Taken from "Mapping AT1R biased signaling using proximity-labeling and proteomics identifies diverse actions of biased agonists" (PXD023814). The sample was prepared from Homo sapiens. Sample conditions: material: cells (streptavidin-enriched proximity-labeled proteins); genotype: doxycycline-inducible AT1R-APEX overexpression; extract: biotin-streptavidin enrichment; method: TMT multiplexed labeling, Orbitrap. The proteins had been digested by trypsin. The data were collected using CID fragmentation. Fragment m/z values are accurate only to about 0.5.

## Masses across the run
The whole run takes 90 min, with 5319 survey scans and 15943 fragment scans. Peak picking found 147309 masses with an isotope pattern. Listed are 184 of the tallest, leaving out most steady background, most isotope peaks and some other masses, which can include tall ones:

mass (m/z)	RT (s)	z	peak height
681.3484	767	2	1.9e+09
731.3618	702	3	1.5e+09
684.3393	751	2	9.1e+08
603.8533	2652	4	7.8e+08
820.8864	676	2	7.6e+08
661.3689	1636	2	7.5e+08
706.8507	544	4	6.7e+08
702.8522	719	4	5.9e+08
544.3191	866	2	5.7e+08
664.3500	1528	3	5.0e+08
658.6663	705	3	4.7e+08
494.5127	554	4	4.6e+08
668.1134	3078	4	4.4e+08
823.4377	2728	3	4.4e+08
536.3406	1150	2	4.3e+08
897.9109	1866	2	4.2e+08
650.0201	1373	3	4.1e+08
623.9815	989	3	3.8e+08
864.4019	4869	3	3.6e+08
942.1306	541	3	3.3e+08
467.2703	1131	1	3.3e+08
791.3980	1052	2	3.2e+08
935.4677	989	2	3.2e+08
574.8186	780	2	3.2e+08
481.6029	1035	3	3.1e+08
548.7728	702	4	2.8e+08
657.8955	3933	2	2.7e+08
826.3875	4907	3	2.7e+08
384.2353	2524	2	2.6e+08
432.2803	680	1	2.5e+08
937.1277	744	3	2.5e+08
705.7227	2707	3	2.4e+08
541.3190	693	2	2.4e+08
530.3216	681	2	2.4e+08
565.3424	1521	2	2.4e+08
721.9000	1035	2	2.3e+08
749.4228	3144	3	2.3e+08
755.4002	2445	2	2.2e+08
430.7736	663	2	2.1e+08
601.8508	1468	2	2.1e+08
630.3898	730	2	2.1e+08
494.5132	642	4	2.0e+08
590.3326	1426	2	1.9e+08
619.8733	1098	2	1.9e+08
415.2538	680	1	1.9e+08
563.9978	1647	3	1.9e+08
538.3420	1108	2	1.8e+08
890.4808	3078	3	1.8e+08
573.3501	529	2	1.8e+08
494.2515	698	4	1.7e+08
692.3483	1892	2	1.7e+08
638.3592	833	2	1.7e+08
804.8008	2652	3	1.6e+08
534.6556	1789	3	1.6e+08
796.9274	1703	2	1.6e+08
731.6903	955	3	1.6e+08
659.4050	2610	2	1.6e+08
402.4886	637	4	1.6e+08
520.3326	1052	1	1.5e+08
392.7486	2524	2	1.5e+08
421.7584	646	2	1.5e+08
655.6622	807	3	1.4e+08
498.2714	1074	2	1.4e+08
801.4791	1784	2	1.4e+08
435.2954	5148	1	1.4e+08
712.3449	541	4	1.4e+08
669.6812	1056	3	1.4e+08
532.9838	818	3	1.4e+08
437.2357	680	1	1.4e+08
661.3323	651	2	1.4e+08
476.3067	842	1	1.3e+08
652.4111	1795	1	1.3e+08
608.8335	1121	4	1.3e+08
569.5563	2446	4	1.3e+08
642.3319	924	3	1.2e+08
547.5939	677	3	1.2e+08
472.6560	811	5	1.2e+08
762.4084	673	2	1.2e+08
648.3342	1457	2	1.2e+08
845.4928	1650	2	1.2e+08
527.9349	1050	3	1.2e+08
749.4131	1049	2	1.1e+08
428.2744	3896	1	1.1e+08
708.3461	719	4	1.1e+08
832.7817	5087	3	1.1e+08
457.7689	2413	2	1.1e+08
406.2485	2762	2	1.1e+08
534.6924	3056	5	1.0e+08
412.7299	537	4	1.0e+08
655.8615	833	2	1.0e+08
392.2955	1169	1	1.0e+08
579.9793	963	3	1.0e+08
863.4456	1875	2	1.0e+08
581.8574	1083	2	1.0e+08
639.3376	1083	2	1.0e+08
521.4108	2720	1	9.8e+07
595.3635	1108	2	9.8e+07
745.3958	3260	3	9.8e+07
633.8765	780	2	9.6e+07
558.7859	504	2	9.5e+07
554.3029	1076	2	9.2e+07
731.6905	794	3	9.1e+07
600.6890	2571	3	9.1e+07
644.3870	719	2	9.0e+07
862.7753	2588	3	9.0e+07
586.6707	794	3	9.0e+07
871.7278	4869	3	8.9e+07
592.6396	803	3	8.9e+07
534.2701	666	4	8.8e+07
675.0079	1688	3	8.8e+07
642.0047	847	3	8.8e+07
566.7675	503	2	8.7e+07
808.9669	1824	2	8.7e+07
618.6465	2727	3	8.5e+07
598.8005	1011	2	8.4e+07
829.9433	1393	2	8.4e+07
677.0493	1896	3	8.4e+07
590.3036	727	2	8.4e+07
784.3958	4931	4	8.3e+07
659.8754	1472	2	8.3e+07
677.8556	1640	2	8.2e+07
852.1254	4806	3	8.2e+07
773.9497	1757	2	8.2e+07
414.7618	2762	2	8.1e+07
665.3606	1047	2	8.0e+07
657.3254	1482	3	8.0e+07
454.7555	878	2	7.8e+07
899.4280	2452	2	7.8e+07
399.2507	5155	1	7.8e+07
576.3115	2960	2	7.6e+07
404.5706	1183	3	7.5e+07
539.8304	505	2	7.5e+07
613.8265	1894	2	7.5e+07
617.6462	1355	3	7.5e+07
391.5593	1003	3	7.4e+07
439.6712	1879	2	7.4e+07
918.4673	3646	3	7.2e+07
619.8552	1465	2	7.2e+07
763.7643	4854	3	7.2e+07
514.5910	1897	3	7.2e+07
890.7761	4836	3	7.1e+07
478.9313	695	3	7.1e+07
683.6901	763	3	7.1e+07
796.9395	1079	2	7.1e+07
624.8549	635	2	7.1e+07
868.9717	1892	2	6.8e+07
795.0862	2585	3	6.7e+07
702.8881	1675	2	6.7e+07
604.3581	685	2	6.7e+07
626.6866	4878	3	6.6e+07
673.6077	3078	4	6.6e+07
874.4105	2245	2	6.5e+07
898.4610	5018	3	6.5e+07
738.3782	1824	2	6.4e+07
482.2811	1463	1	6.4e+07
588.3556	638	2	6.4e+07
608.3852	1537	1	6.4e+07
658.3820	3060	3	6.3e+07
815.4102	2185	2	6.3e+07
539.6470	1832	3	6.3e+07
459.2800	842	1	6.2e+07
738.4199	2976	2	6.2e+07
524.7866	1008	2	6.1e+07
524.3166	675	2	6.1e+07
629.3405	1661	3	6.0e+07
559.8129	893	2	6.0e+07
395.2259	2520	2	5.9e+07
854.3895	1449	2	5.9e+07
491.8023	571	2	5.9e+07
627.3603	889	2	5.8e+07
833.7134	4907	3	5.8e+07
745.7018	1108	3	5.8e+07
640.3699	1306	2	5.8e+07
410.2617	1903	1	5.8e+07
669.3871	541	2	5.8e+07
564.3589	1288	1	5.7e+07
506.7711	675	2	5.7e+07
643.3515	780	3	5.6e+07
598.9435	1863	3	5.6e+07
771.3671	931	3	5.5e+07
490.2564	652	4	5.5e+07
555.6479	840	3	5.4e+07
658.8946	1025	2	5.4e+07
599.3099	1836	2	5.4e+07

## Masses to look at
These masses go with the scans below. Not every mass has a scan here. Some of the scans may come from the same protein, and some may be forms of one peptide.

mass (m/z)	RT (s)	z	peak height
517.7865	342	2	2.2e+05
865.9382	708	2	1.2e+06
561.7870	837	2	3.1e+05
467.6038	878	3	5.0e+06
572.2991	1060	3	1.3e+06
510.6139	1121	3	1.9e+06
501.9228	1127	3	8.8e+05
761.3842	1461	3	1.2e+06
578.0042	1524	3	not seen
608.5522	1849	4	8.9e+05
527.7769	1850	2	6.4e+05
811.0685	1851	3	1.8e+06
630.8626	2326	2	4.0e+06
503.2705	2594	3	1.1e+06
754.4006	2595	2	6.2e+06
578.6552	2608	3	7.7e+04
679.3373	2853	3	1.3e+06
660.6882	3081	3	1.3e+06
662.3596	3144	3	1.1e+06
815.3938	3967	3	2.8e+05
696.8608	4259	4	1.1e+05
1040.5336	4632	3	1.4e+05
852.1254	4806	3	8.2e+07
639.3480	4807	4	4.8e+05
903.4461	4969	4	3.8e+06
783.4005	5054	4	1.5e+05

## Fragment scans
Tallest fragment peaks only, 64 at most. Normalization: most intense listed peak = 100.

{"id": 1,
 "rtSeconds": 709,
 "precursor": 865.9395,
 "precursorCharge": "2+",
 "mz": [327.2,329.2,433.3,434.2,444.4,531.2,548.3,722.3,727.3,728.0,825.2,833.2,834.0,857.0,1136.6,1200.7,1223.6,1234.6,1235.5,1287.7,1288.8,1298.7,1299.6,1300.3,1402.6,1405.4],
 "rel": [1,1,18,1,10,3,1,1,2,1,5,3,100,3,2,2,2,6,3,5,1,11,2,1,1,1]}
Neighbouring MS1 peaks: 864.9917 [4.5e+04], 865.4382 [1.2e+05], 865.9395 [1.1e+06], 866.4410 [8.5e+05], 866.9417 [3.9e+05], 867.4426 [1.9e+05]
Call: [TMT6plex]-VDSPM[Oxidation]AYSSN[Deamidated]GK[TMT6plex] (0.99)
Annotated peaks: 329.2 = b1; 433.3 = y2; 434.2 = y2 M+1; 444.4 = b2; 548.3 = y3; 857.0 = p-H2O^2; 1287.7 = y10; 1288.8 = y10 M+1; 1298.7 = b10; 1299.6 = b10 M+1

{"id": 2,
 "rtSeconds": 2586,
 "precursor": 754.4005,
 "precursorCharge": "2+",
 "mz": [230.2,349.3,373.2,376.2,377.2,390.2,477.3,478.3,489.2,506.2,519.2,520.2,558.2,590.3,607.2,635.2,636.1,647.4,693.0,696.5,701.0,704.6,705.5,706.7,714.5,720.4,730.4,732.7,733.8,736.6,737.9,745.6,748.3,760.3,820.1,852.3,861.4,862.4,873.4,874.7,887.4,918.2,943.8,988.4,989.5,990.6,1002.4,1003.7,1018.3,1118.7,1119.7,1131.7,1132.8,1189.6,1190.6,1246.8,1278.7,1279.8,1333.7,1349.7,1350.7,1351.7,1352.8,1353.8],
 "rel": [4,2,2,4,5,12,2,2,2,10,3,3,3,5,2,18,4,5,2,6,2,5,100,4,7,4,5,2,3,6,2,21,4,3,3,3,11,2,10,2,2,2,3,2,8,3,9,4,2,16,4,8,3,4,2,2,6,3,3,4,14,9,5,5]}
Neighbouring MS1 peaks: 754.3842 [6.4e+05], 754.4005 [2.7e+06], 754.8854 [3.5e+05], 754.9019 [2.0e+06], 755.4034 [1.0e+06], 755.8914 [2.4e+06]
Call: [TMT6plex]-FEEILQEAGSR (0.99)
Annotated peaks: 349.3 = a1; 373.2 = y4-NH3; 377.2 = b1; 390.2 = y4; 478.3 = a2; 506.2 = b2; 519.2 = y5; 607.2 = a3; 635.2 = b3; 636.1 = b3 M+1; 647.4 = y6; 720.4 = a4; 730.4 = b4-H2O; 745.6 = p-H2O^2; 748.3 = b4; 760.3 = y7; 861.4 = b5; 862.4 = b5 M+1; 873.4 = y8; 989.5 = b6; 990.6 = b6 M+1; 1002.4 = y9; 1118.7 = b7; 1119.7 = b7 M+1; 1131.7 = y10; 1132.8 = y10 M+1; 1189.6 = b8; 1190.6 = b8 M+1; 1333.7 = b10

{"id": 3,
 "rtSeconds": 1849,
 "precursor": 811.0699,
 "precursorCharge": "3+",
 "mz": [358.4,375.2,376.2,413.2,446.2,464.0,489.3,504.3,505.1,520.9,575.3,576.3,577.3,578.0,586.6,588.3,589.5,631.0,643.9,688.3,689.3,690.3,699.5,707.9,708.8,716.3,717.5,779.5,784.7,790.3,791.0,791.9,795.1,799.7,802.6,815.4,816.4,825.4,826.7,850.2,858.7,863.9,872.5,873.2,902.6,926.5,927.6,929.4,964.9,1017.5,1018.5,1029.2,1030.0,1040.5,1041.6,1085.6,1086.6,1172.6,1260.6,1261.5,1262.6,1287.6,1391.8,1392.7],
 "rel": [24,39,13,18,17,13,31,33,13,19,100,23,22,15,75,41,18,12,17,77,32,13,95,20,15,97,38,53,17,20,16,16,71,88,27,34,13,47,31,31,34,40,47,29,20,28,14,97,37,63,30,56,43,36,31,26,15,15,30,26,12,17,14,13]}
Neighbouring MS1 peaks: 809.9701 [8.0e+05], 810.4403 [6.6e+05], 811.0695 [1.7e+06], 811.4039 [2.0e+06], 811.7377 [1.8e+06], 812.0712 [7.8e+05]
Call: [TMT6plex]-QMVQVSDQDMNTHLAEISR (0.99)
Annotated peaks: 375.2 = y3; 376.2 = y3 M+1; 413.2 = y7^2; 464.0 = y8^2; 489.3 = b2; 504.3 = y4; 505.1 = y4 M+1; 520.9 = y9^2; 575.3 = y5; 576.3 = y5 M+1; 586.6 = y10^2; 588.3 = b3; 589.5 = b3 M+1; 631.0 = b9^2; 643.9 = y11^2; 688.3 = y6; 689.3 = y6 M+1; 707.9 = y12^2; 716.3 = b4; 815.4 = b5; 816.4 = b5 M+1; 825.4 = y7; 858.7 = y15^2; 872.5 = b13^2; 926.5 = y8; 927.6 = y8 M+1; 929.4 = b14^2; 964.9 = b15^2; 1017.5 = b7; 1018.5 = b7 M+1; 1029.2 = b16^2; 1040.5 = y9; 1085.6 = b17^2; 1260.6 = b9; 1261.5 = b9 M+1

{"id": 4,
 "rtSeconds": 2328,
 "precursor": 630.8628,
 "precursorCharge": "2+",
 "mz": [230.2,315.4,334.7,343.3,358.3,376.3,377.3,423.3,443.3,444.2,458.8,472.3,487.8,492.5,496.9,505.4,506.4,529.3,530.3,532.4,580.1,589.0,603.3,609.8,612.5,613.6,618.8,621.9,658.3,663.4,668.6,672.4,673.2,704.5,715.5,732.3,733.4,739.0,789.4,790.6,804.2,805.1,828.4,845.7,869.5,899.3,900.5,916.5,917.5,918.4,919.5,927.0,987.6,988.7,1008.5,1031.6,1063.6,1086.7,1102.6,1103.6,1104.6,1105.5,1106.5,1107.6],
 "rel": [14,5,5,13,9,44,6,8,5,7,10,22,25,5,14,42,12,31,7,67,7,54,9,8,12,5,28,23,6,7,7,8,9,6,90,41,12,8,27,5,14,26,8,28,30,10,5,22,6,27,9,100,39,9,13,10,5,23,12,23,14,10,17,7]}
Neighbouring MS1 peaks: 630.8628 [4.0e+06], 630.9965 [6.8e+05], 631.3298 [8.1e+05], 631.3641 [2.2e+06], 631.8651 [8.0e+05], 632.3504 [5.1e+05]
Call: [TMT6plex]-LEMELAAVR (0.99)
Annotated peaks: 315.4 = a1; 343.3 = b1; 444.2 = a2; 472.3 = b2; 529.3 = y5; 530.3 = y5 M+1; 603.3 = b3; 621.9 = p-H2O^2; 658.3 = y6; 704.5 = a4; 732.3 = b4; 733.4 = b4 M+1; 789.4 = y7; 790.6 = y7 M+1; 916.5 = b6; 917.5 = b6 M+1; 918.4 = y8; 919.5 = y8 M+1; 987.6 = b7; 988.7 = b7 M+1; 1086.7 = b8

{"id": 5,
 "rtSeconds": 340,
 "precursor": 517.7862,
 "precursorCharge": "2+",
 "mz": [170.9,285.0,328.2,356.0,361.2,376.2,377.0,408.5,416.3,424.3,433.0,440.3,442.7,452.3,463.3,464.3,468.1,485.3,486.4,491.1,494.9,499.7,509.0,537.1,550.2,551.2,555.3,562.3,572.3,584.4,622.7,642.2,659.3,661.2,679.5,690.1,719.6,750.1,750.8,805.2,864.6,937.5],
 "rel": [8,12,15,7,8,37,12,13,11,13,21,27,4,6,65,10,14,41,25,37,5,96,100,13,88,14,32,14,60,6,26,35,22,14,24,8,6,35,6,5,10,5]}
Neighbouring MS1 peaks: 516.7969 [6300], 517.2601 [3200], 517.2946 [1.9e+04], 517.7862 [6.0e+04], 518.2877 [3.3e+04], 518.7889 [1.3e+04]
Call: GLNAESSK[TMT6plex] (0.99)
Annotated peaks: 170.9 = b2; 285.0 = b3; 328.2 = a4; 356.0 = b4; 376.2 = y1; 377.0 = y1 M+1; 433.0 = y6^2; 463.3 = y2; 464.3 = y2 M+1; 468.1 = b5-NH3; 485.3 = b5; 509.0 = p-H2O^2; 550.2 = y3; 551.2 = y3 M+1; 572.3 = b6; 659.3 = b7; 679.5 = y4; 750.1 = y5; 864.6 = y6

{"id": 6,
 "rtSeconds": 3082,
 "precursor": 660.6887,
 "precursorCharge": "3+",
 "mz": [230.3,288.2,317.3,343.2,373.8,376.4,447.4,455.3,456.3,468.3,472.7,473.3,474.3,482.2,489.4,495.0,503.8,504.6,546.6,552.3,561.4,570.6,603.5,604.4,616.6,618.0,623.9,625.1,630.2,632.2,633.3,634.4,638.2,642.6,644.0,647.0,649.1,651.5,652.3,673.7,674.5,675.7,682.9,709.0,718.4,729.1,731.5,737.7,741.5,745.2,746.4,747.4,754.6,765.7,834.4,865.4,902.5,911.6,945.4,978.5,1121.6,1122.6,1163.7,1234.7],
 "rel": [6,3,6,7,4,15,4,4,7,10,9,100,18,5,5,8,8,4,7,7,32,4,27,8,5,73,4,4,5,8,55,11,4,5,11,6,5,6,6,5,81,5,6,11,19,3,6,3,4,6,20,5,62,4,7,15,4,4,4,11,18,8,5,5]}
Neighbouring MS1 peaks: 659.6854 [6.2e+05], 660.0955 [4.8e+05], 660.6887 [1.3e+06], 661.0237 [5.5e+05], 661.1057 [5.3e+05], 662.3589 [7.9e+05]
Call: [TMT6plex]-VNDFETADILC[Carbamidomethyl]PK[TMT6plex] (0.99)
Annotated peaks: 317.3 = y3^2; 373.8 = y4^2; 376.4 = y1; 455.3 = y2-H2O; 456.3 = y2-NH3; 468.3 = b6^2; 473.3 = y2; 474.3 = y2 M+1; 503.8 = b7^2; 552.3 = b8-H2O^2; 561.4 = b8^2; 618.0 = b9^2; 633.3 = y3; 634.4 = y3 M+1; 674.5 = b10^2; 746.4 = y4; 747.4 = y4 M+1; 754.6 = b11^2; 834.4 = b5; 978.5 = a7; 1121.6 = b8; 1122.6 = b8 M+1; 1234.7 = b9

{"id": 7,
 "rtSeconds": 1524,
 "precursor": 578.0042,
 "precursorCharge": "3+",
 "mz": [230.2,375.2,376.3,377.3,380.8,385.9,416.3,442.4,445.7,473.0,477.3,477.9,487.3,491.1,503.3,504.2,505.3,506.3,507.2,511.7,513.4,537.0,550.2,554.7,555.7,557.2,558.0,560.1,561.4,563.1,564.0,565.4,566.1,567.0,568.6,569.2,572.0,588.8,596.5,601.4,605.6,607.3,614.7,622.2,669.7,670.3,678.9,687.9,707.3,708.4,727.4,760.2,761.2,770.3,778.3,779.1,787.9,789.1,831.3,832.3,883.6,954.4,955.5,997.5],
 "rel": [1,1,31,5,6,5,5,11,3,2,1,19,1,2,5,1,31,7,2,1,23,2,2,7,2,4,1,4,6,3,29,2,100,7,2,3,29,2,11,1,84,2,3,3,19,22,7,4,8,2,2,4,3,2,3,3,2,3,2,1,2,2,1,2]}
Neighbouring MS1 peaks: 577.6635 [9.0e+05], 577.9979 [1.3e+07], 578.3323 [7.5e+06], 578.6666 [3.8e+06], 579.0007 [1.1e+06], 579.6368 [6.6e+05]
Call: [TMT6plex]-SVPQELAATTEK[TMT6plex] (0.99)
Annotated peaks: 376.3 = y1; 377.3 = y1 M+1; 416.3 = b2; 442.4 = b6^2; 477.9 = b7^2; 505.3 = y2; 506.3 = y2 M+1; 513.4 = b3 or b8^2; 564.0 = b9^2; 572.0 = p-H2O^3; 605.6 = b10-H2O^2; 678.9 = b11^2; 707.3 = y4

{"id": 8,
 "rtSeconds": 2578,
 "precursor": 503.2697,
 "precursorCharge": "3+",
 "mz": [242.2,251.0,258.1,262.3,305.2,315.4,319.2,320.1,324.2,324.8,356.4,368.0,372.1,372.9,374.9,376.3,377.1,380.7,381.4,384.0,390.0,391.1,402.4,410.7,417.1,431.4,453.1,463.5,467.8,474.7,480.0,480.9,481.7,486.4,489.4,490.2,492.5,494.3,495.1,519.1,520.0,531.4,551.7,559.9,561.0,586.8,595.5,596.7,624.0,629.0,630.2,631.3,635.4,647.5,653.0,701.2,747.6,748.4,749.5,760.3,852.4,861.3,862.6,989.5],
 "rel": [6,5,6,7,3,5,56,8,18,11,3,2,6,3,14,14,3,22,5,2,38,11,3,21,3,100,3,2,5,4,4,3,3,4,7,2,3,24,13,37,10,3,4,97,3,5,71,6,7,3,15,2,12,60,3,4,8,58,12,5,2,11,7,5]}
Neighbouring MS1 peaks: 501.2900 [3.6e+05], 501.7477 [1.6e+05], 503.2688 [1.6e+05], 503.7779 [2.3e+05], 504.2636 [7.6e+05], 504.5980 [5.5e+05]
The same neutral mass as scan 2, in a different charge state and at about the same time. The peaks in common include scan 2's b3, b4, b5, b6, y4, y5, y6 and y7.
Call: [TMT6plex]-FEEILQEAGSR (0.99)
Annotated peaks: 262.3 = y2; 319.2 = y3; 324.2 = y6^2; 374.9 = b4^2; 380.7 = y7^2; 390.0 = y4; 391.1 = y4 M+1; 431.4 = b5^2; 519.1 = y5; 520.0 = y5 M+1; 559.9 = b7^2; 595.5 = b8^2; 630.2 = y6-NH3; 631.3 = y6-NH3 M+1; 635.4 = b3; 647.5 = y6; 748.4 = b4; 749.5 = b4 M+1; 760.3 = y7; 861.3 = b5; 989.5 = b6

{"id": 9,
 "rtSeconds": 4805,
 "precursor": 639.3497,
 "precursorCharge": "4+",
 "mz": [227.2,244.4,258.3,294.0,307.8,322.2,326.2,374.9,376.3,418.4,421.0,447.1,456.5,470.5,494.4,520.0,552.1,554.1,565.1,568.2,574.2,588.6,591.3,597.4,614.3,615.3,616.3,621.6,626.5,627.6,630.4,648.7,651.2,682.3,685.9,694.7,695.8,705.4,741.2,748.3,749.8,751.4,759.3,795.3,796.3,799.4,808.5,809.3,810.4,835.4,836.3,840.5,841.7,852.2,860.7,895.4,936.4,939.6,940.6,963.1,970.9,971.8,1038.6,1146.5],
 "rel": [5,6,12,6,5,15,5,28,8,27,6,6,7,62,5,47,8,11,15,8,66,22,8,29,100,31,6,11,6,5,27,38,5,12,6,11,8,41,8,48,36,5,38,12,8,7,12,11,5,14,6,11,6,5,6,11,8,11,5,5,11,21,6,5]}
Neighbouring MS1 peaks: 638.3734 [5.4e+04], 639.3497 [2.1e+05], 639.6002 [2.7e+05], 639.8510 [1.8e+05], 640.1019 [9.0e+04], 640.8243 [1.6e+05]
Call: [TMT6plex]-STPVPEVVQELPLTSPVDDFR (0.90)
Annotated peaks: 258.3 = b3^2; 322.2 = y2; 326.2 = y5^2; 374.9 = y6^2; 418.4 = y7^2 or b2; 520.0 = b8^2; 552.1 = y4; 574.2 = y10^2; 614.3 = b4; 615.3 = b4 M+1; 621.6 = y11-H2O^2; 630.4 = y11^2; 648.7 = b10^2; 651.2 = y5; 685.9 = y12-H2O^2; 694.7 = y12^2; 705.4 = b11^2; 748.3 = y6; 759.3 = y13^2; 799.4 = y14-H2O^2; 808.5 = y14^2; 835.4 = y7; 836.3 = y7 M+1; 840.5 = b6; 841.7 = b6 M+1; 936.4 = y8; 939.6 = b7; 940.6 = b7 M+1; 970.9 = y17^2; 1038.6 = b8; 1146.5 = y10

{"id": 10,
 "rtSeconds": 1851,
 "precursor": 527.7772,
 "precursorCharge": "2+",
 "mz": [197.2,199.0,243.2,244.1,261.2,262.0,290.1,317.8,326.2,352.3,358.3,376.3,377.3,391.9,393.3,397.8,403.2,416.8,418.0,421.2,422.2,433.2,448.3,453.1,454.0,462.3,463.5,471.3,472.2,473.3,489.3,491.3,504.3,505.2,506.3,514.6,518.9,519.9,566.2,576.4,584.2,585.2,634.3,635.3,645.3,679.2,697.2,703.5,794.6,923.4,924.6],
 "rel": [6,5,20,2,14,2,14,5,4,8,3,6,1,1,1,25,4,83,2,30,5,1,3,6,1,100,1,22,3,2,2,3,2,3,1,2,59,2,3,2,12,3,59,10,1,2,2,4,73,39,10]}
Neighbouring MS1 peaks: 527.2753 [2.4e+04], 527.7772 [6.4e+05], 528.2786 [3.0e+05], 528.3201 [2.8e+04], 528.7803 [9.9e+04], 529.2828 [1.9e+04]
Call: [TMT6plex]-GALYC[Carbamidomethyl]EL (0.99)
Annotated peaks: 243.2 = y2-H2O; 261.2 = y2; 358.3 = b2; 403.2 = y3-H2O; 421.2 = y3; 422.2 = y3 M+1; 471.3 = b3; 472.2 = b3 M+1; 518.9 = p-H2O^2; 566.2 = y4-H2O; 584.2 = y4; 585.2 = y4 M+1; 634.3 = b4; 635.3 = b4 M+1; 794.6 = b5; 923.4 = b6; 924.6 = b6 M+1

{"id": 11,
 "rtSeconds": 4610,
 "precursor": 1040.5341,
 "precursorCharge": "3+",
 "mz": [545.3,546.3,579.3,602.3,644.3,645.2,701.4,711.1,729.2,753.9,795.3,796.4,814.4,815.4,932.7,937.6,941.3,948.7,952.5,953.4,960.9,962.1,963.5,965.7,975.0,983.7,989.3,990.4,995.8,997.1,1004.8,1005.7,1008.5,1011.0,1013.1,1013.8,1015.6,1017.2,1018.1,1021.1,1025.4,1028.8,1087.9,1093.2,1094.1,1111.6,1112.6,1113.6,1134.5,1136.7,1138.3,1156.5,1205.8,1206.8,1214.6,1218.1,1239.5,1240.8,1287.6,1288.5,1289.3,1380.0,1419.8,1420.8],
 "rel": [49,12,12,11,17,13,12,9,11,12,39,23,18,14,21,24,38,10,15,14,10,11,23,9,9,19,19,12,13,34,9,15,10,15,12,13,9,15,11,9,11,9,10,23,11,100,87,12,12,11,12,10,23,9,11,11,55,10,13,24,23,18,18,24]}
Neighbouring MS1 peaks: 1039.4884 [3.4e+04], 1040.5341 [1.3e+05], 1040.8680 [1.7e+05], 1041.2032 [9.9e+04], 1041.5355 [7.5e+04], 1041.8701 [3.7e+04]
Call: [TMT6plex]-SYVSEPELATLSGDMAQPSLGLVGPESR (0.90)
Annotated peaks: 545.3 = y5; 546.3 = y5 M+1; 579.3 = b3; 644.3 = y6; 795.3 = b5; 814.4 = y8; 941.3 = b16^2; 1111.6 = y11; 1112.6 = y11 M+1; 1134.5 = b8; 1239.5 = y12; 1419.8 = b11; 1420.8 = b26-H2O^2

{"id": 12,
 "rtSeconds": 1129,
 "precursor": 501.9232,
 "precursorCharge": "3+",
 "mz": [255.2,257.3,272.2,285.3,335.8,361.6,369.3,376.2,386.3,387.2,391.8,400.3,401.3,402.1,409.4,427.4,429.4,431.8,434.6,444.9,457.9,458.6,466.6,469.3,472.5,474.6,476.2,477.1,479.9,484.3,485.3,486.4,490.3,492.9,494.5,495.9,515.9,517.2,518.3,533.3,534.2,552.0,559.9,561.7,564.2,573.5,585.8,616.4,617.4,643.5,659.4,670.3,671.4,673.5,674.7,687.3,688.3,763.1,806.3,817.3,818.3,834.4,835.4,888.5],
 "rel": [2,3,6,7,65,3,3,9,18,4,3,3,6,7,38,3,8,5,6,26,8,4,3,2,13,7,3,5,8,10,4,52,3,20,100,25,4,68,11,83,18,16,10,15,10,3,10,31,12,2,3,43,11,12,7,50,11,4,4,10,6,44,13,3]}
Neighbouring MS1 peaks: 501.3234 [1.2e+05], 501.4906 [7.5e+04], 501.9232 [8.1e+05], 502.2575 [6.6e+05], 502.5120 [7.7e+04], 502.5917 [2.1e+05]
Call: not identified

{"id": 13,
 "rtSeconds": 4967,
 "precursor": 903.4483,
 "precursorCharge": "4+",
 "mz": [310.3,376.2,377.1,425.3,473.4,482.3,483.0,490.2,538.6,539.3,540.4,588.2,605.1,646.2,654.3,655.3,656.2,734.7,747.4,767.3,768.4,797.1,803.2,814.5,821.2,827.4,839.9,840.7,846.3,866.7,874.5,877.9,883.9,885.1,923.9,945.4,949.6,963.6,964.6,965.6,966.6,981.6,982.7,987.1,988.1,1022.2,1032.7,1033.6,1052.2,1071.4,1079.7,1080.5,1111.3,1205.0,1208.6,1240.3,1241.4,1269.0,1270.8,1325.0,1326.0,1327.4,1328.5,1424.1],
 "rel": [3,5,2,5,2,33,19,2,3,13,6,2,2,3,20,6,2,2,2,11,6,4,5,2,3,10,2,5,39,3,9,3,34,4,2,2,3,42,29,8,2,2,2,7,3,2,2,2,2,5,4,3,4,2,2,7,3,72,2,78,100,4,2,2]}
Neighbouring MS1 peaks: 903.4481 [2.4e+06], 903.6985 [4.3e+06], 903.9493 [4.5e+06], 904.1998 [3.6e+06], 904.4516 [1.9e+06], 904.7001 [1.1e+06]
Call: [TMT6plex]-EFTDLMIEMEDQTNDVHEAGIPVLDYK[TMT6plex] (0.90)
Annotated peaks: 376.2 = y1; 377.1 = y1 M+1; 482.3 = y6^2; 539.3 = y2; 540.4 = y2 M+1; 654.3 = y3; 655.3 = y3 M+1; 767.3 = y4; 768.4 = y4 M+1; 963.6 = y6; 964.6 = y6 M+1; 1079.7 = b7; 1080.5 = b7 M+1; 1208.6 = b8; 1325.0 = b21^2

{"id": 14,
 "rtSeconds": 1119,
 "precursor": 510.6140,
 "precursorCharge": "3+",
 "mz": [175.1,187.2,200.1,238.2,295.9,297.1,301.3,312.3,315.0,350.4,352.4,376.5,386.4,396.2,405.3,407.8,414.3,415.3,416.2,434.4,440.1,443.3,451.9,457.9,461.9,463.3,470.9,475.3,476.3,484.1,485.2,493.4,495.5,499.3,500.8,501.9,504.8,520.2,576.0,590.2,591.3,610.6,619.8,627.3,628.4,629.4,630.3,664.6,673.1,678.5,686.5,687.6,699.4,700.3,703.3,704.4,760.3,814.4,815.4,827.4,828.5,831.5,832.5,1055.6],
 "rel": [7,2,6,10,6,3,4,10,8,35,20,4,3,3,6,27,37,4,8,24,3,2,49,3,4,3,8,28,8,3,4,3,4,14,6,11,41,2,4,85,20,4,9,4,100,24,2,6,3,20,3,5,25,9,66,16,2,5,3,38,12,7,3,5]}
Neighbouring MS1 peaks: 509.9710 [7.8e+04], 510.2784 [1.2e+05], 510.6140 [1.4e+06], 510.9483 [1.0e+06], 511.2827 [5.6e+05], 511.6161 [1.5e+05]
Call: [TMT6plex]-ALVDAQLDYHR (0.99)
Annotated peaks: 175.1 = y1; 238.2 = y3^2; 301.3 = b1; 312.3 = y2; 350.4 = b5^2; 352.4 = y5^2; 386.4 = a2; 396.2 = b2-H2O; 414.3 = b2 or b6^2; 416.2 = y6^2; 451.9 = y7^2; 470.9 = b7^2; 475.3 = y3; 476.3 = y3 M+1; 504.8 = p-H2O^3; 590.2 = y4; 591.3 = y4 M+1; 628.4 = b4; 629.4 = b4 M+1; 678.5 = b10^2; 699.4 = b5; 700.3 = b5 M+1; 703.3 = y5; 704.4 = y5 M+1; 814.4 = y6-NH3; 815.4 = y6-NH3 M+1; 827.4 = b6; 828.5 = b6 M+1; 831.5 = y6; 832.5 = y6 M+1; 1055.6 = b8

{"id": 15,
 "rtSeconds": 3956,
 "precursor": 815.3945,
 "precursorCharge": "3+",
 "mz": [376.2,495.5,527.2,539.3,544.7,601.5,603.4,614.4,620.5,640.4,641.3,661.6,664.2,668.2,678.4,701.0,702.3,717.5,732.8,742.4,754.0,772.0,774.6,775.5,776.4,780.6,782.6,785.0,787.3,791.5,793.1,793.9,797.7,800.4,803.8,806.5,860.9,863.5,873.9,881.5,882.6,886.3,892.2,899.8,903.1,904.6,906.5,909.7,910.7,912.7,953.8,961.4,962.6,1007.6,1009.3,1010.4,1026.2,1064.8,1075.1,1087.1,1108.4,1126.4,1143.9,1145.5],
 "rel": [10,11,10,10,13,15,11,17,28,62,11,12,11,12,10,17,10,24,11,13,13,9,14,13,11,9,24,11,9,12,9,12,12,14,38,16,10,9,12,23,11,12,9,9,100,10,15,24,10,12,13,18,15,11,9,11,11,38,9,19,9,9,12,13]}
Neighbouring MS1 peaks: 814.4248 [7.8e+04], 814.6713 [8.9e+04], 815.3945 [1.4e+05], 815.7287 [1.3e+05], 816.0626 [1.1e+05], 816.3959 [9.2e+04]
Call: unidentified

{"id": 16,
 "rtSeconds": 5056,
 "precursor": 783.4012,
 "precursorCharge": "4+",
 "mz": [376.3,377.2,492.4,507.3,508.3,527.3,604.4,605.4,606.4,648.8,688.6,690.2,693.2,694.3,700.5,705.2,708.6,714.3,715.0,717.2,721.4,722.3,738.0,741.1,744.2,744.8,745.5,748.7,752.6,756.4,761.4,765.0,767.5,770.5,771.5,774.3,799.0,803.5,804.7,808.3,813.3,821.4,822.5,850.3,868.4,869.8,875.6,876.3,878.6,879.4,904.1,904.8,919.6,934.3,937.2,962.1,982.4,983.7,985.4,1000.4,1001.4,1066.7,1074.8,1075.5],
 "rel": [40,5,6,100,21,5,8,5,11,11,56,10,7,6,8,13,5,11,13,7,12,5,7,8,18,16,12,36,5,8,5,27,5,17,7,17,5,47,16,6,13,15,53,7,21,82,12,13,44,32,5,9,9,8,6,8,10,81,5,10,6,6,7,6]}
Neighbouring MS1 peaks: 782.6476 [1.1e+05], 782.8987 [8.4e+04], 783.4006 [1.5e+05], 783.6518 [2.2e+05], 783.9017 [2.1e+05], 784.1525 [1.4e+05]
Call: [TMT6plex]-VFQTYDPEDNGFIPDSLLEDVMK[TMT6plex] (0.99)
Annotated peaks: 376.3 = y1; 377.2 = y1 M+1; 507.3 = y2; 508.3 = y2 M+1; 604.4 = b3; 606.4 = y3; 688.6 = y10^2; 705.2 = b4; 721.4 = y4; 722.3 = y4 M+1; 744.8 = y11^2; 748.7 = b11^2; 868.4 = b5; 878.6 = b13^2; 904.1 = y14^2; 1074.8 = y17^2

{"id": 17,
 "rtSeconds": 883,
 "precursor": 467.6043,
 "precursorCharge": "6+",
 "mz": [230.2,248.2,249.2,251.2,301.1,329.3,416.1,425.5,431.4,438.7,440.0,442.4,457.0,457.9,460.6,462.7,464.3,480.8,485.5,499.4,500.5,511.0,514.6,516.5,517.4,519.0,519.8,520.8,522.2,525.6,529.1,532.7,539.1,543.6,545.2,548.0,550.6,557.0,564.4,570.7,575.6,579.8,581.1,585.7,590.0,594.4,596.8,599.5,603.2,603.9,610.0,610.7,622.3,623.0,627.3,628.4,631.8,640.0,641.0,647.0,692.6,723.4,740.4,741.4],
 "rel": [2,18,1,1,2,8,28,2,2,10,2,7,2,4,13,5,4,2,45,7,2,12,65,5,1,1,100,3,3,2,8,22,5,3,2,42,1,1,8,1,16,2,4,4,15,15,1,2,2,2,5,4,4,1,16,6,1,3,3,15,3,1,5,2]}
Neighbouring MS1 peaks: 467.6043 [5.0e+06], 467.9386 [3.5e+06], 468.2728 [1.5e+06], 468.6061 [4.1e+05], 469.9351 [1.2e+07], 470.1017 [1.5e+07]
Call: unidentified

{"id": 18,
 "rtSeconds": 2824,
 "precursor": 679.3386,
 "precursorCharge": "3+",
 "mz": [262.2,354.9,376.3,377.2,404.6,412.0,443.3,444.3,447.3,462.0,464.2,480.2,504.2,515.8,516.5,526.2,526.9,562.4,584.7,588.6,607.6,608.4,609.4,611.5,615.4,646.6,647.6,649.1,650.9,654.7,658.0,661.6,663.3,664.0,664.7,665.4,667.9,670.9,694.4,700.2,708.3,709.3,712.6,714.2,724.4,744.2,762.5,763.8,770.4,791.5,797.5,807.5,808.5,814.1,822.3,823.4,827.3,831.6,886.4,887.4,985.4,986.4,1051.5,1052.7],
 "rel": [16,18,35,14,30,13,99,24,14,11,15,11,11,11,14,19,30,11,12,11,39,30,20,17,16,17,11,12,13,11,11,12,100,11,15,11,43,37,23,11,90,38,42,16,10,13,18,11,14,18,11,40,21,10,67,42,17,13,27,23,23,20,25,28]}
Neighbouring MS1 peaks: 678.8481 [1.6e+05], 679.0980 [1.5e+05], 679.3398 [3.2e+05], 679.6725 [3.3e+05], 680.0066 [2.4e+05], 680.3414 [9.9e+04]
Call: [TMT6plex]-NVPPGLDEYNPFSDSR (0.99)
Annotated peaks: 262.2 = y2; 443.3 = b2; 444.3 = b2 M+1; 464.2 = y4; 526.2 = b8^2; 607.6 = b9^2; 615.4 = y10^2; 694.4 = b5; 700.2 = y12^2; 708.3 = y6; 709.3 = y6 M+1; 797.5 = y14^2; 807.5 = b6; 808.5 = b6 M+1; 822.3 = y7; 823.4 = y7 M+1; 985.4 = y8; 1051.5 = b8

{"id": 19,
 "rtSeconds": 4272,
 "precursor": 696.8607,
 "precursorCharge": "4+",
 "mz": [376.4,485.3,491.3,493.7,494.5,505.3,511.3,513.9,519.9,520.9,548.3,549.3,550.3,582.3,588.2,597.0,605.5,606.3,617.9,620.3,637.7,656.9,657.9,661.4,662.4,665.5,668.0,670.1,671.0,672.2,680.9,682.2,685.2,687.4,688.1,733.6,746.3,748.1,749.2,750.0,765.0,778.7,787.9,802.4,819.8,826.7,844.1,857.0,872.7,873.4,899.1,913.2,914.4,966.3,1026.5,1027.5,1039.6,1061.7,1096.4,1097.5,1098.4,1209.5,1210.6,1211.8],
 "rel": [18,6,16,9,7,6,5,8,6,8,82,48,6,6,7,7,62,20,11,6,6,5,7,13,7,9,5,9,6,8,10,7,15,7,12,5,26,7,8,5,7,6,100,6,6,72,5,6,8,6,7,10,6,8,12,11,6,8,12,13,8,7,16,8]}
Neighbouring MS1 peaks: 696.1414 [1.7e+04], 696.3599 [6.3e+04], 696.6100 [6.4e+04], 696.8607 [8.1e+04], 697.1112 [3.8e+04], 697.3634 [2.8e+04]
Call: [TMT6plex]-EMYDDGVGLPFQSQPDLIGDK[TMT6plex] via the M+2 peak (0.90)
Annotated peaks: 376.4 = y1; 491.3 = y2; 548.3 = y3; 605.5 = b9^2; 661.4 = y4; 662.4 = y4 M+1; 665.5 = y10^2; 844.1 = y13^2; 872.7 = y14^2; 913.2 = y15-H2O^2; 1039.6 = b7; 1061.7 = b17^2; 1096.4 = b8; 1097.5 = y8-NH3; 1098.4 = y8-NH3 M+1; 1209.5 = b9

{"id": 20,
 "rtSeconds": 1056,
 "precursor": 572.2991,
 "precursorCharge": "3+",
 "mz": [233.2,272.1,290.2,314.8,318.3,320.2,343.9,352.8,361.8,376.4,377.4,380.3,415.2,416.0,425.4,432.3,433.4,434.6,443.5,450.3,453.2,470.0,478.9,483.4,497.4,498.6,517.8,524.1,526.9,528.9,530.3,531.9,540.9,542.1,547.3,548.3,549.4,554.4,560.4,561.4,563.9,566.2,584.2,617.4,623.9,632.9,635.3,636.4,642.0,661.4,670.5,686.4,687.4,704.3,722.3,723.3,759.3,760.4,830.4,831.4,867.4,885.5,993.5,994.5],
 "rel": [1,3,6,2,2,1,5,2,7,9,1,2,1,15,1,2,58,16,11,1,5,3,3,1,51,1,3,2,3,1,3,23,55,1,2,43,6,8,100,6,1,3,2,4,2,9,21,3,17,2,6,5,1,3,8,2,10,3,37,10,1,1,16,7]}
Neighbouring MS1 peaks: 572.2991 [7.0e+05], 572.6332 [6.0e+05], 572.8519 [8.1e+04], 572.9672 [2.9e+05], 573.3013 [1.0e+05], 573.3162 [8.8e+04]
Call: [TMT6plex]-VDSPMAYSSN[Deamidated]GK[TMT6plex] (0.90)
Annotated peaks: 318.3 = y4^2; 361.8 = y5^2; 376.4 = y1; 377.4 = y1 M+1; 416.0 = b6^2; 433.4 = y2; 443.5 = y6^2; 478.9 = y7^2; 497.4 = b7^2; 530.3 = y3-H2O; 531.9 = b8-H2O^2; 540.9 = b8^2; 548.3 = y3; 549.4 = y3 M+1; 617.4 = y4-H2O; 632.9 = b10-H2O^2; 635.3 = y4; 642.0 = b10^2; 670.5 = b11^2; 704.3 = y5-H2O; 722.3 = y5; 723.3 = y5 M+1; 759.3 = b5; 760.4 = b5 M+1; 830.4 = b6; 831.4 = b6 M+1; 993.5 = b7; 994.5 = b7 M+1

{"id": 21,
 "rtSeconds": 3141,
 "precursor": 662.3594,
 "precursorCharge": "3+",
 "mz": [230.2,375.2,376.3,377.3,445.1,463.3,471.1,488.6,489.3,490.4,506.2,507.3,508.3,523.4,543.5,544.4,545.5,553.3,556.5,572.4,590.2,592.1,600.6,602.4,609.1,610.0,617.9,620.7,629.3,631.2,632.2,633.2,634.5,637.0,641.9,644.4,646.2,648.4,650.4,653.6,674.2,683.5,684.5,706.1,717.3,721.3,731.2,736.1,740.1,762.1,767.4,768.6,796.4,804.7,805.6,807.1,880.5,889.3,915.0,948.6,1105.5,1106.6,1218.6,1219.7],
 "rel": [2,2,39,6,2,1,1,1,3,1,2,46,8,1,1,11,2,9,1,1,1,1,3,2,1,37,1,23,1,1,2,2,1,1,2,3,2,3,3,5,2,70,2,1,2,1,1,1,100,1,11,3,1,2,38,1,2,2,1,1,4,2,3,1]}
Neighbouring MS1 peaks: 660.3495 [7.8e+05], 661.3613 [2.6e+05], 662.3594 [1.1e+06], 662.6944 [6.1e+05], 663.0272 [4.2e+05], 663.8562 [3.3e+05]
Call: [TMT6plex]-SVETAGDSELFLMK[TMT6plex] (0.99)
Annotated peaks: 376.3 = y1; 377.3 = y1 M+1; 507.3 = y2; 508.3 = y2 M+1; 544.4 = b9-H2O^2; 553.3 = b9^2; 610.0 = b10^2; 620.7 = y3; 646.2 = b4; 683.5 = b11^2; 717.3 = b5; 740.1 = b12^2; 767.4 = y4; 768.6 = y4 M+1; 805.6 = b13^2; 889.3 = b7; 1105.5 = b9; 1106.6 = b9 M+1; 1218.6 = b10; 1219.7 = b10 M+1

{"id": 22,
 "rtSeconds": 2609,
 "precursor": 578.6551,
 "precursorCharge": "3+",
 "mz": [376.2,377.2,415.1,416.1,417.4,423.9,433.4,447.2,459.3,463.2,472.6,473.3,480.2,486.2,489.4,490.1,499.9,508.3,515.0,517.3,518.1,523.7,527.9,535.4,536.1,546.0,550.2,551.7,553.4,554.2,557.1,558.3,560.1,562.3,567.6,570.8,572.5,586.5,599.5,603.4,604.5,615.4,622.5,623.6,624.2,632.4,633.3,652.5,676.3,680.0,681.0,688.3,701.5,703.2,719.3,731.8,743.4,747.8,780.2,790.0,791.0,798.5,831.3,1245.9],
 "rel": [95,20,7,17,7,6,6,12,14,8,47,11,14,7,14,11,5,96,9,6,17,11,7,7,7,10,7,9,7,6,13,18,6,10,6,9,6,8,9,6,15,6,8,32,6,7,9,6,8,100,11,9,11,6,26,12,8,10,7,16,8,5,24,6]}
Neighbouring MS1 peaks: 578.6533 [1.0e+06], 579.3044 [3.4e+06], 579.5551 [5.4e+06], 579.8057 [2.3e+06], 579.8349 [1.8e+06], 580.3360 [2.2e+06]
Call: [TMT6plex]-AMEAAQLADDLK[TMT6plex] (0.99)
Annotated peaks: 376.2 = y1; 377.2 = y1 M+1; 416.1 = b6^2; 472.6 = b7^2; 489.4 = y2; 508.3 = b8^2; 551.7 = y8^2; 604.5 = y3; 623.6 = b10^2; 632.4 = b4; 680.0 = b11^2; 703.2 = b5; 719.3 = y4; 831.3 = b6

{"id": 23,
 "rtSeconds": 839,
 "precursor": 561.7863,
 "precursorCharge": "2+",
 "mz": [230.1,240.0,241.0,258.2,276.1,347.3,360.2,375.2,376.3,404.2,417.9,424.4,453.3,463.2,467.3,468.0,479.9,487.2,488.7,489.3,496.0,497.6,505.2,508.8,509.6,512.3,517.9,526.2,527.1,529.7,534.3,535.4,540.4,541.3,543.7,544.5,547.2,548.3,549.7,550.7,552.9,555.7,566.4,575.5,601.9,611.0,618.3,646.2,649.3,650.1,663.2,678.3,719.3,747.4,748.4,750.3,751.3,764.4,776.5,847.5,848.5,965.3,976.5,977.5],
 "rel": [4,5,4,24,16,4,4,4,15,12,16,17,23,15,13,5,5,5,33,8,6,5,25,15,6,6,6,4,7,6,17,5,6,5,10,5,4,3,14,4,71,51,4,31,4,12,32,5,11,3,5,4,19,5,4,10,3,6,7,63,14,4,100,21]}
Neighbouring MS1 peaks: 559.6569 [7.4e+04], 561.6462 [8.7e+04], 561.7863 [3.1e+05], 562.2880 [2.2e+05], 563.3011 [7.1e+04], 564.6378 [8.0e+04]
Call: [TMT6plex]-IGSMTGAEQ (0.99)
Annotated peaks: 258.2 = y2-H2O; 276.1 = y2; 347.3 = y3; 404.2 = y4; 505.2 = y5; 552.9 = p-H2O^2; 618.3 = b4; 719.3 = b5; 776.5 = b6; 847.5 = b7; 848.5 = b7 M+1; 976.5 = b8; 977.5 = b8 M+1

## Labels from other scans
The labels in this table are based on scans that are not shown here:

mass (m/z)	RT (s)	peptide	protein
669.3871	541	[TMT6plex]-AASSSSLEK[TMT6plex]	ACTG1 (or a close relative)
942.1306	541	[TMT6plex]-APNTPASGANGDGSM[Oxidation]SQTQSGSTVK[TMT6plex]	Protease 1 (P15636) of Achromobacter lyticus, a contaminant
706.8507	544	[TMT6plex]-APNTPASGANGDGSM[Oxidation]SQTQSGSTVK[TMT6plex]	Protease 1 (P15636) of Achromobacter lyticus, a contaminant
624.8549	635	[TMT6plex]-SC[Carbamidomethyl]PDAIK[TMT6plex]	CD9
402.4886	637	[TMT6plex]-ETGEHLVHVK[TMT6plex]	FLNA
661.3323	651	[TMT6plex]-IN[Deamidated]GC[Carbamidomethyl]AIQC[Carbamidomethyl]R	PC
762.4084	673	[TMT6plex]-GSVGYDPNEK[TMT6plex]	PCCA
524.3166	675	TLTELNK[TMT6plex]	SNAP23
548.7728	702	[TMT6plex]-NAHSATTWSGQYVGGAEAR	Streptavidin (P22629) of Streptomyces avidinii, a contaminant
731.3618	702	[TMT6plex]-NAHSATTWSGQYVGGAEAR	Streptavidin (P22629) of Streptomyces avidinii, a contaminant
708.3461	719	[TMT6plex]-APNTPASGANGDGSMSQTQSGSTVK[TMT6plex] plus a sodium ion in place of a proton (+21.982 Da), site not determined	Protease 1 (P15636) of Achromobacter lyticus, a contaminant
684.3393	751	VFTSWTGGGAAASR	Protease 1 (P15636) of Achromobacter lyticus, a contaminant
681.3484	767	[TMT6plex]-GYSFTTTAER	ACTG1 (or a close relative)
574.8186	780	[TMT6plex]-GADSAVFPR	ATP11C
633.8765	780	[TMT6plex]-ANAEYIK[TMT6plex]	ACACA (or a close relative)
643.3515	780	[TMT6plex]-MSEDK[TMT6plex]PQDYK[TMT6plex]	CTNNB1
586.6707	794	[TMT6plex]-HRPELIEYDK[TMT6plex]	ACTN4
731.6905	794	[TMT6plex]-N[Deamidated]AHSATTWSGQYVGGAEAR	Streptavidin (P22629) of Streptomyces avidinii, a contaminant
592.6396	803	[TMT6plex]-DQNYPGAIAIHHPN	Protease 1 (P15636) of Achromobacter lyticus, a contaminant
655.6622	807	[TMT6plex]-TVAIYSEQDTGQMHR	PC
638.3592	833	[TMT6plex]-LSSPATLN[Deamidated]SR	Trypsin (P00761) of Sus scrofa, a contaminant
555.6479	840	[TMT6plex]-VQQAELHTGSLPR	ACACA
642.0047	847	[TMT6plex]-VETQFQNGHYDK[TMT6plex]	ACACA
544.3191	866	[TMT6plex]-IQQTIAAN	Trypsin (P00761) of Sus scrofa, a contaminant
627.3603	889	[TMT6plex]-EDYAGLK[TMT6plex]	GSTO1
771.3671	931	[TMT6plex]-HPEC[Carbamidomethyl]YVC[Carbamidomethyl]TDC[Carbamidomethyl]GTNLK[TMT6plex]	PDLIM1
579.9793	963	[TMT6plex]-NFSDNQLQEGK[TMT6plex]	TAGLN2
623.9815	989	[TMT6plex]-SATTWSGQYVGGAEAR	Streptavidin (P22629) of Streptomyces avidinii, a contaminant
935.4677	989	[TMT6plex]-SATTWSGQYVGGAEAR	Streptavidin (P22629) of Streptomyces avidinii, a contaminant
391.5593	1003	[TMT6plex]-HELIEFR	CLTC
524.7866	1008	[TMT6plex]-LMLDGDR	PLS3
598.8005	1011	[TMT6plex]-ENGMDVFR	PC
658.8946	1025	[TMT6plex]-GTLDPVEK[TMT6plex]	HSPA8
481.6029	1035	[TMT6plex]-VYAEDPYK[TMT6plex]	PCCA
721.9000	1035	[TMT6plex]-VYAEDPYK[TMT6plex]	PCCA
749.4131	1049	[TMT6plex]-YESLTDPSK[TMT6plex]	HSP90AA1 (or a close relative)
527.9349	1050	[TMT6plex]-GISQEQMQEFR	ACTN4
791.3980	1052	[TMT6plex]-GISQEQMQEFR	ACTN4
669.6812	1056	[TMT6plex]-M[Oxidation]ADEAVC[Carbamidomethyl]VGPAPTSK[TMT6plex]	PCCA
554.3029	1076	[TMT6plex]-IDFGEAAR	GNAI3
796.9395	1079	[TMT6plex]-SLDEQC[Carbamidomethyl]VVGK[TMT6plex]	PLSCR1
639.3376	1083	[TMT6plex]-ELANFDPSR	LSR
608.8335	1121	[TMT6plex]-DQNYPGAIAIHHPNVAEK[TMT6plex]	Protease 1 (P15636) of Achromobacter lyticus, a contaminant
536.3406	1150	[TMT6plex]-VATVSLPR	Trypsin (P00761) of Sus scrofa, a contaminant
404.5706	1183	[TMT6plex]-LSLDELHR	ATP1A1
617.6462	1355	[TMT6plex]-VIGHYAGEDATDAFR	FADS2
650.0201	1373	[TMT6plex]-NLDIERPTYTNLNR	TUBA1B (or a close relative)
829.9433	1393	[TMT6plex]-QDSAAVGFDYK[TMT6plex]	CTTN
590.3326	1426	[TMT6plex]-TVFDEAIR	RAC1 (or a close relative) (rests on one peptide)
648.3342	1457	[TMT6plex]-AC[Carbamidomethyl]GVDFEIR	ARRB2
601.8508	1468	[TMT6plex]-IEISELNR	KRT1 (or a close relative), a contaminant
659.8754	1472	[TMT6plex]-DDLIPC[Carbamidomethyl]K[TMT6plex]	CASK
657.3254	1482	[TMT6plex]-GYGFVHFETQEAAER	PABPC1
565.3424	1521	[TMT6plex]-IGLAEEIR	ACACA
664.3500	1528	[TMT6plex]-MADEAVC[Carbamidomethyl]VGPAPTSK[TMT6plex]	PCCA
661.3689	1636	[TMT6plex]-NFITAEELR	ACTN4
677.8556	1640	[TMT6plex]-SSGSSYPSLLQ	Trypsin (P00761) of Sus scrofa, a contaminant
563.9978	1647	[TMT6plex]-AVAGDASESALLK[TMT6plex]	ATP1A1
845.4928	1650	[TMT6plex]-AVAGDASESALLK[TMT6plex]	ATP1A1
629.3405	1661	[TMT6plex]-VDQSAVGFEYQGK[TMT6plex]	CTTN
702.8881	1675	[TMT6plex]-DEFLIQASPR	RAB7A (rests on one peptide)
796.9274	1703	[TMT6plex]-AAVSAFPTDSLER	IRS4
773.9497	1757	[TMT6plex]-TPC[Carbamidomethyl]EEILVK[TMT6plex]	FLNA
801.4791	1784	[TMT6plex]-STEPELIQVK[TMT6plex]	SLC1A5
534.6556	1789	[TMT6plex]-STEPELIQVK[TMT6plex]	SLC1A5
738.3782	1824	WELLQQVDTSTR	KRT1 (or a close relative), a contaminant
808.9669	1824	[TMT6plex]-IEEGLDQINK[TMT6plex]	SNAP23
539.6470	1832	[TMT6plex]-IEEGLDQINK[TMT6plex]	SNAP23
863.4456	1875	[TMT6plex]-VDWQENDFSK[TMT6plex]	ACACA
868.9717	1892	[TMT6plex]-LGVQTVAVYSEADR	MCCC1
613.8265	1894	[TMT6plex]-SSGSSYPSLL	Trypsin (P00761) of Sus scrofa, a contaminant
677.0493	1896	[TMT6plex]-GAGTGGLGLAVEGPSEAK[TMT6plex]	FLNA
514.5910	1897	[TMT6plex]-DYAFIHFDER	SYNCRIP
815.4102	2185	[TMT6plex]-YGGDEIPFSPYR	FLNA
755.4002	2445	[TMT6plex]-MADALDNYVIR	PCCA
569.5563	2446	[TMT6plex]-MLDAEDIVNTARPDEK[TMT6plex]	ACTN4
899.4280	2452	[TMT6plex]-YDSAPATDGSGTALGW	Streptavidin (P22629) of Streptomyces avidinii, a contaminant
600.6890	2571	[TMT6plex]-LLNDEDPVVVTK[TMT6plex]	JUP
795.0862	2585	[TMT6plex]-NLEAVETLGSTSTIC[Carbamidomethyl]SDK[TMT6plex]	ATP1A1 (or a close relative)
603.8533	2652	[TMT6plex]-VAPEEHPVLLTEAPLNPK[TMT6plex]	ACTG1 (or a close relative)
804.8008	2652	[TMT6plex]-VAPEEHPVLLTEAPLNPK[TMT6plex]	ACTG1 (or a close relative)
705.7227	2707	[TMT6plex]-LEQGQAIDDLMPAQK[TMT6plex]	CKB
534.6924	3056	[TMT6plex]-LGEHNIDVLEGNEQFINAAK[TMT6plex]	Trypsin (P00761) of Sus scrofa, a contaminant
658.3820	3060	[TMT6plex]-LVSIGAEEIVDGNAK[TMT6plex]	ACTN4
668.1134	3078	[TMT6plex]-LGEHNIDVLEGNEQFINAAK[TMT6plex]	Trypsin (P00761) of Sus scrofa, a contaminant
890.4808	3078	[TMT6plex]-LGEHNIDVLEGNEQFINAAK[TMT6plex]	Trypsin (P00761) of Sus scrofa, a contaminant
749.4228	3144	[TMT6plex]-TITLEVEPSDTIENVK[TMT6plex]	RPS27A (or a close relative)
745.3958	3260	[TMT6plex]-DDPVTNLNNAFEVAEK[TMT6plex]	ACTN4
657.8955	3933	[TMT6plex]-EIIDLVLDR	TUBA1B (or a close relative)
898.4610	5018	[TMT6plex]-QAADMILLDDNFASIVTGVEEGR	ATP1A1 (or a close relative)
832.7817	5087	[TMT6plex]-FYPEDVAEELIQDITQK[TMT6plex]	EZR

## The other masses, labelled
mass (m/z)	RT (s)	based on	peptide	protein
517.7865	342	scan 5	GLNAESSK[TMT6plex]	PLEKHA7
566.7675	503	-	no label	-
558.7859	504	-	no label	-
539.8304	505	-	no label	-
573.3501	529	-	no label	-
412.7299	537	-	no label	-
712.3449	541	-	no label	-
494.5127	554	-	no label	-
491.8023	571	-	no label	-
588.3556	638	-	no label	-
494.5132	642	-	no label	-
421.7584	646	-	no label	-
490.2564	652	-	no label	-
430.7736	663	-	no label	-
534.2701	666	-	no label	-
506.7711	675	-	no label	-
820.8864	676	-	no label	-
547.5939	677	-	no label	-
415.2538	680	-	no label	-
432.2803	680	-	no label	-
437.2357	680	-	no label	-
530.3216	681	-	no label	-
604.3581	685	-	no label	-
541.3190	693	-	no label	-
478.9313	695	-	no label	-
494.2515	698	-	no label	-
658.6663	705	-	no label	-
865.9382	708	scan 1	[TMT6plex]-VDSPM[Oxidation]AYSSN[Deamidated]GK[TMT6plex]	OCLN
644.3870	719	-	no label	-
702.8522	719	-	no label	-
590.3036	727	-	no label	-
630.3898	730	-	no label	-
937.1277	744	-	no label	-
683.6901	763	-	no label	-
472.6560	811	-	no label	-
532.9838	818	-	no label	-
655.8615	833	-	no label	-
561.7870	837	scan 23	[TMT6plex]-IGSMTGAEQ	SLC4A2
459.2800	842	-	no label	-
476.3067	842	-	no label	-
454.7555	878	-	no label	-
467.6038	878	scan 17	no label	-
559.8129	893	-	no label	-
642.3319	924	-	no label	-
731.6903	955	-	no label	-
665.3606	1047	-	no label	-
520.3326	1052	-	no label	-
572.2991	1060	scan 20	[TMT6plex]-VDSPMAYSSN[Deamidated]GK[TMT6plex]	OCLN
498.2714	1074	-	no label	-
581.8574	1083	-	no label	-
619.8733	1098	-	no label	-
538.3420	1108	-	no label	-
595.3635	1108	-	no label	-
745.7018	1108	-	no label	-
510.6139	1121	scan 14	[TMT6plex]-ALVDAQLDYHR	SH3GL1
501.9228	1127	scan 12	no label	-
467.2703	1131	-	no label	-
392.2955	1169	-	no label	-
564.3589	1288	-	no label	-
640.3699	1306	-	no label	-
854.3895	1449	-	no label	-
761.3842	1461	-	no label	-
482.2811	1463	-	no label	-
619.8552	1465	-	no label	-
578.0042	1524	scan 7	[TMT6plex]-SVPQELAATTEK[TMT6plex]	LIMCH1
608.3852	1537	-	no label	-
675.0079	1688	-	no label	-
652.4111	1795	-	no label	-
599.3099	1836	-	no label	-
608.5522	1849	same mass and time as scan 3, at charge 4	[TMT6plex]-QMVQVSDQDMNTHLAEISR	PLXNB2
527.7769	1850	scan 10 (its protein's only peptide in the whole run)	[TMT6plex]-GALYC[Carbamidomethyl]EL	PDLIM5 (rests on one peptide)
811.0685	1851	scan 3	[TMT6plex]-QMVQVSDQDMNTHLAEISR	PLXNB2
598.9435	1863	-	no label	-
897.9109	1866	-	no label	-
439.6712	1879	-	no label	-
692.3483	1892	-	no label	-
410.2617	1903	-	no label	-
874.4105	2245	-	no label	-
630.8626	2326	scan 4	[TMT6plex]-LEMELAAVR	AMOTL1
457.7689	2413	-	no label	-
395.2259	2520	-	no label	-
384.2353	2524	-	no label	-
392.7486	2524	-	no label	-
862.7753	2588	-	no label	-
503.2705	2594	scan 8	[TMT6plex]-FEEILQEAGSR	SLC4A2
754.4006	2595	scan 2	[TMT6plex]-FEEILQEAGSR	SLC4A2
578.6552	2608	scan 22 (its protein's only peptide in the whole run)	[TMT6plex]-AMEAAQLADDLK[TMT6plex]	RNF20 (rests on one peptide)
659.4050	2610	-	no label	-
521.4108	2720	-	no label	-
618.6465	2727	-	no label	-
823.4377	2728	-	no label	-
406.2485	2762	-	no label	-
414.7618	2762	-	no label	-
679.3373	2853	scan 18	[TMT6plex]-NVPPGLDEYNPFSDSR	SCAMP1
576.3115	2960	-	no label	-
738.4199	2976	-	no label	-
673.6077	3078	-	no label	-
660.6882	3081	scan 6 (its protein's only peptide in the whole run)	[TMT6plex]-VNDFETADILC[Carbamidomethyl]PK[TMT6plex]	NUF2 (rests on one peptide)
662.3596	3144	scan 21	[TMT6plex]-SVETAGDSELFLMK[TMT6plex]	FSCN1
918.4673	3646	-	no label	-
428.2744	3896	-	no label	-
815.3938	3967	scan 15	no label	-
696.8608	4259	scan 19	[TMT6plex]-EMYDDGVGLPFQSQPDLIGDK[TMT6plex] via the M+2 peak	OGA
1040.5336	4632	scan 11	[TMT6plex]-SYVSEPELATLSGDMAQPSLGLVGPESR	PLEKHA7
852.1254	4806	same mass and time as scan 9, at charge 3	[TMT6plex]-STPVPEVVQELPLTSPVDDFR	OCLN
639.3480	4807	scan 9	[TMT6plex]-STPVPEVVQELPLTSPVDDFR	OCLN
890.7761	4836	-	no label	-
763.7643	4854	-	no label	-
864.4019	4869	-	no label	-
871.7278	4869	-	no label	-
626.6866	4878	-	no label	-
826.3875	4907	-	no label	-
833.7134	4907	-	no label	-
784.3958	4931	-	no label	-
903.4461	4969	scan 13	[TMT6plex]-EFTDLMIEMEDQTNDVHEAGIPVLDYK[TMT6plex]	PLXNB2
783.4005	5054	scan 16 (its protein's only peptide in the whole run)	[TMT6plex]-VFQTYDPEDNGFIPDSLLEDVMK[TMT6plex]	MINDY3 (rests on one peptide)
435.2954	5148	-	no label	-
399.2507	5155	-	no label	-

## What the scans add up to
- Scans 1, 9 and 20: 2 peptides of Occludin (OCLN, Q16625). These scans cover residues 319-330 and 344-364 of its 522 residues.
- Scans 2, 8 and 23: 2 peptides of Anion exchange protein 2 (SLC4A2, P04920). These scans cover residues 47-57 and 241-249 of its 1241 residues.
- Scans 3 and 13: 2 peptides of Plexin-B2 (PLXNB2, O15031). These scans cover residues 1252-1278 and 1761-1779 of its 1838 residues.
- Scans 5 and 11: 2 peptides of Pleckstrin homology domain-containing family A member 7 (PLEKHA7, Q6IQ23). These scans cover residues 983-1010 and 1041-1048 of its 1121 residues.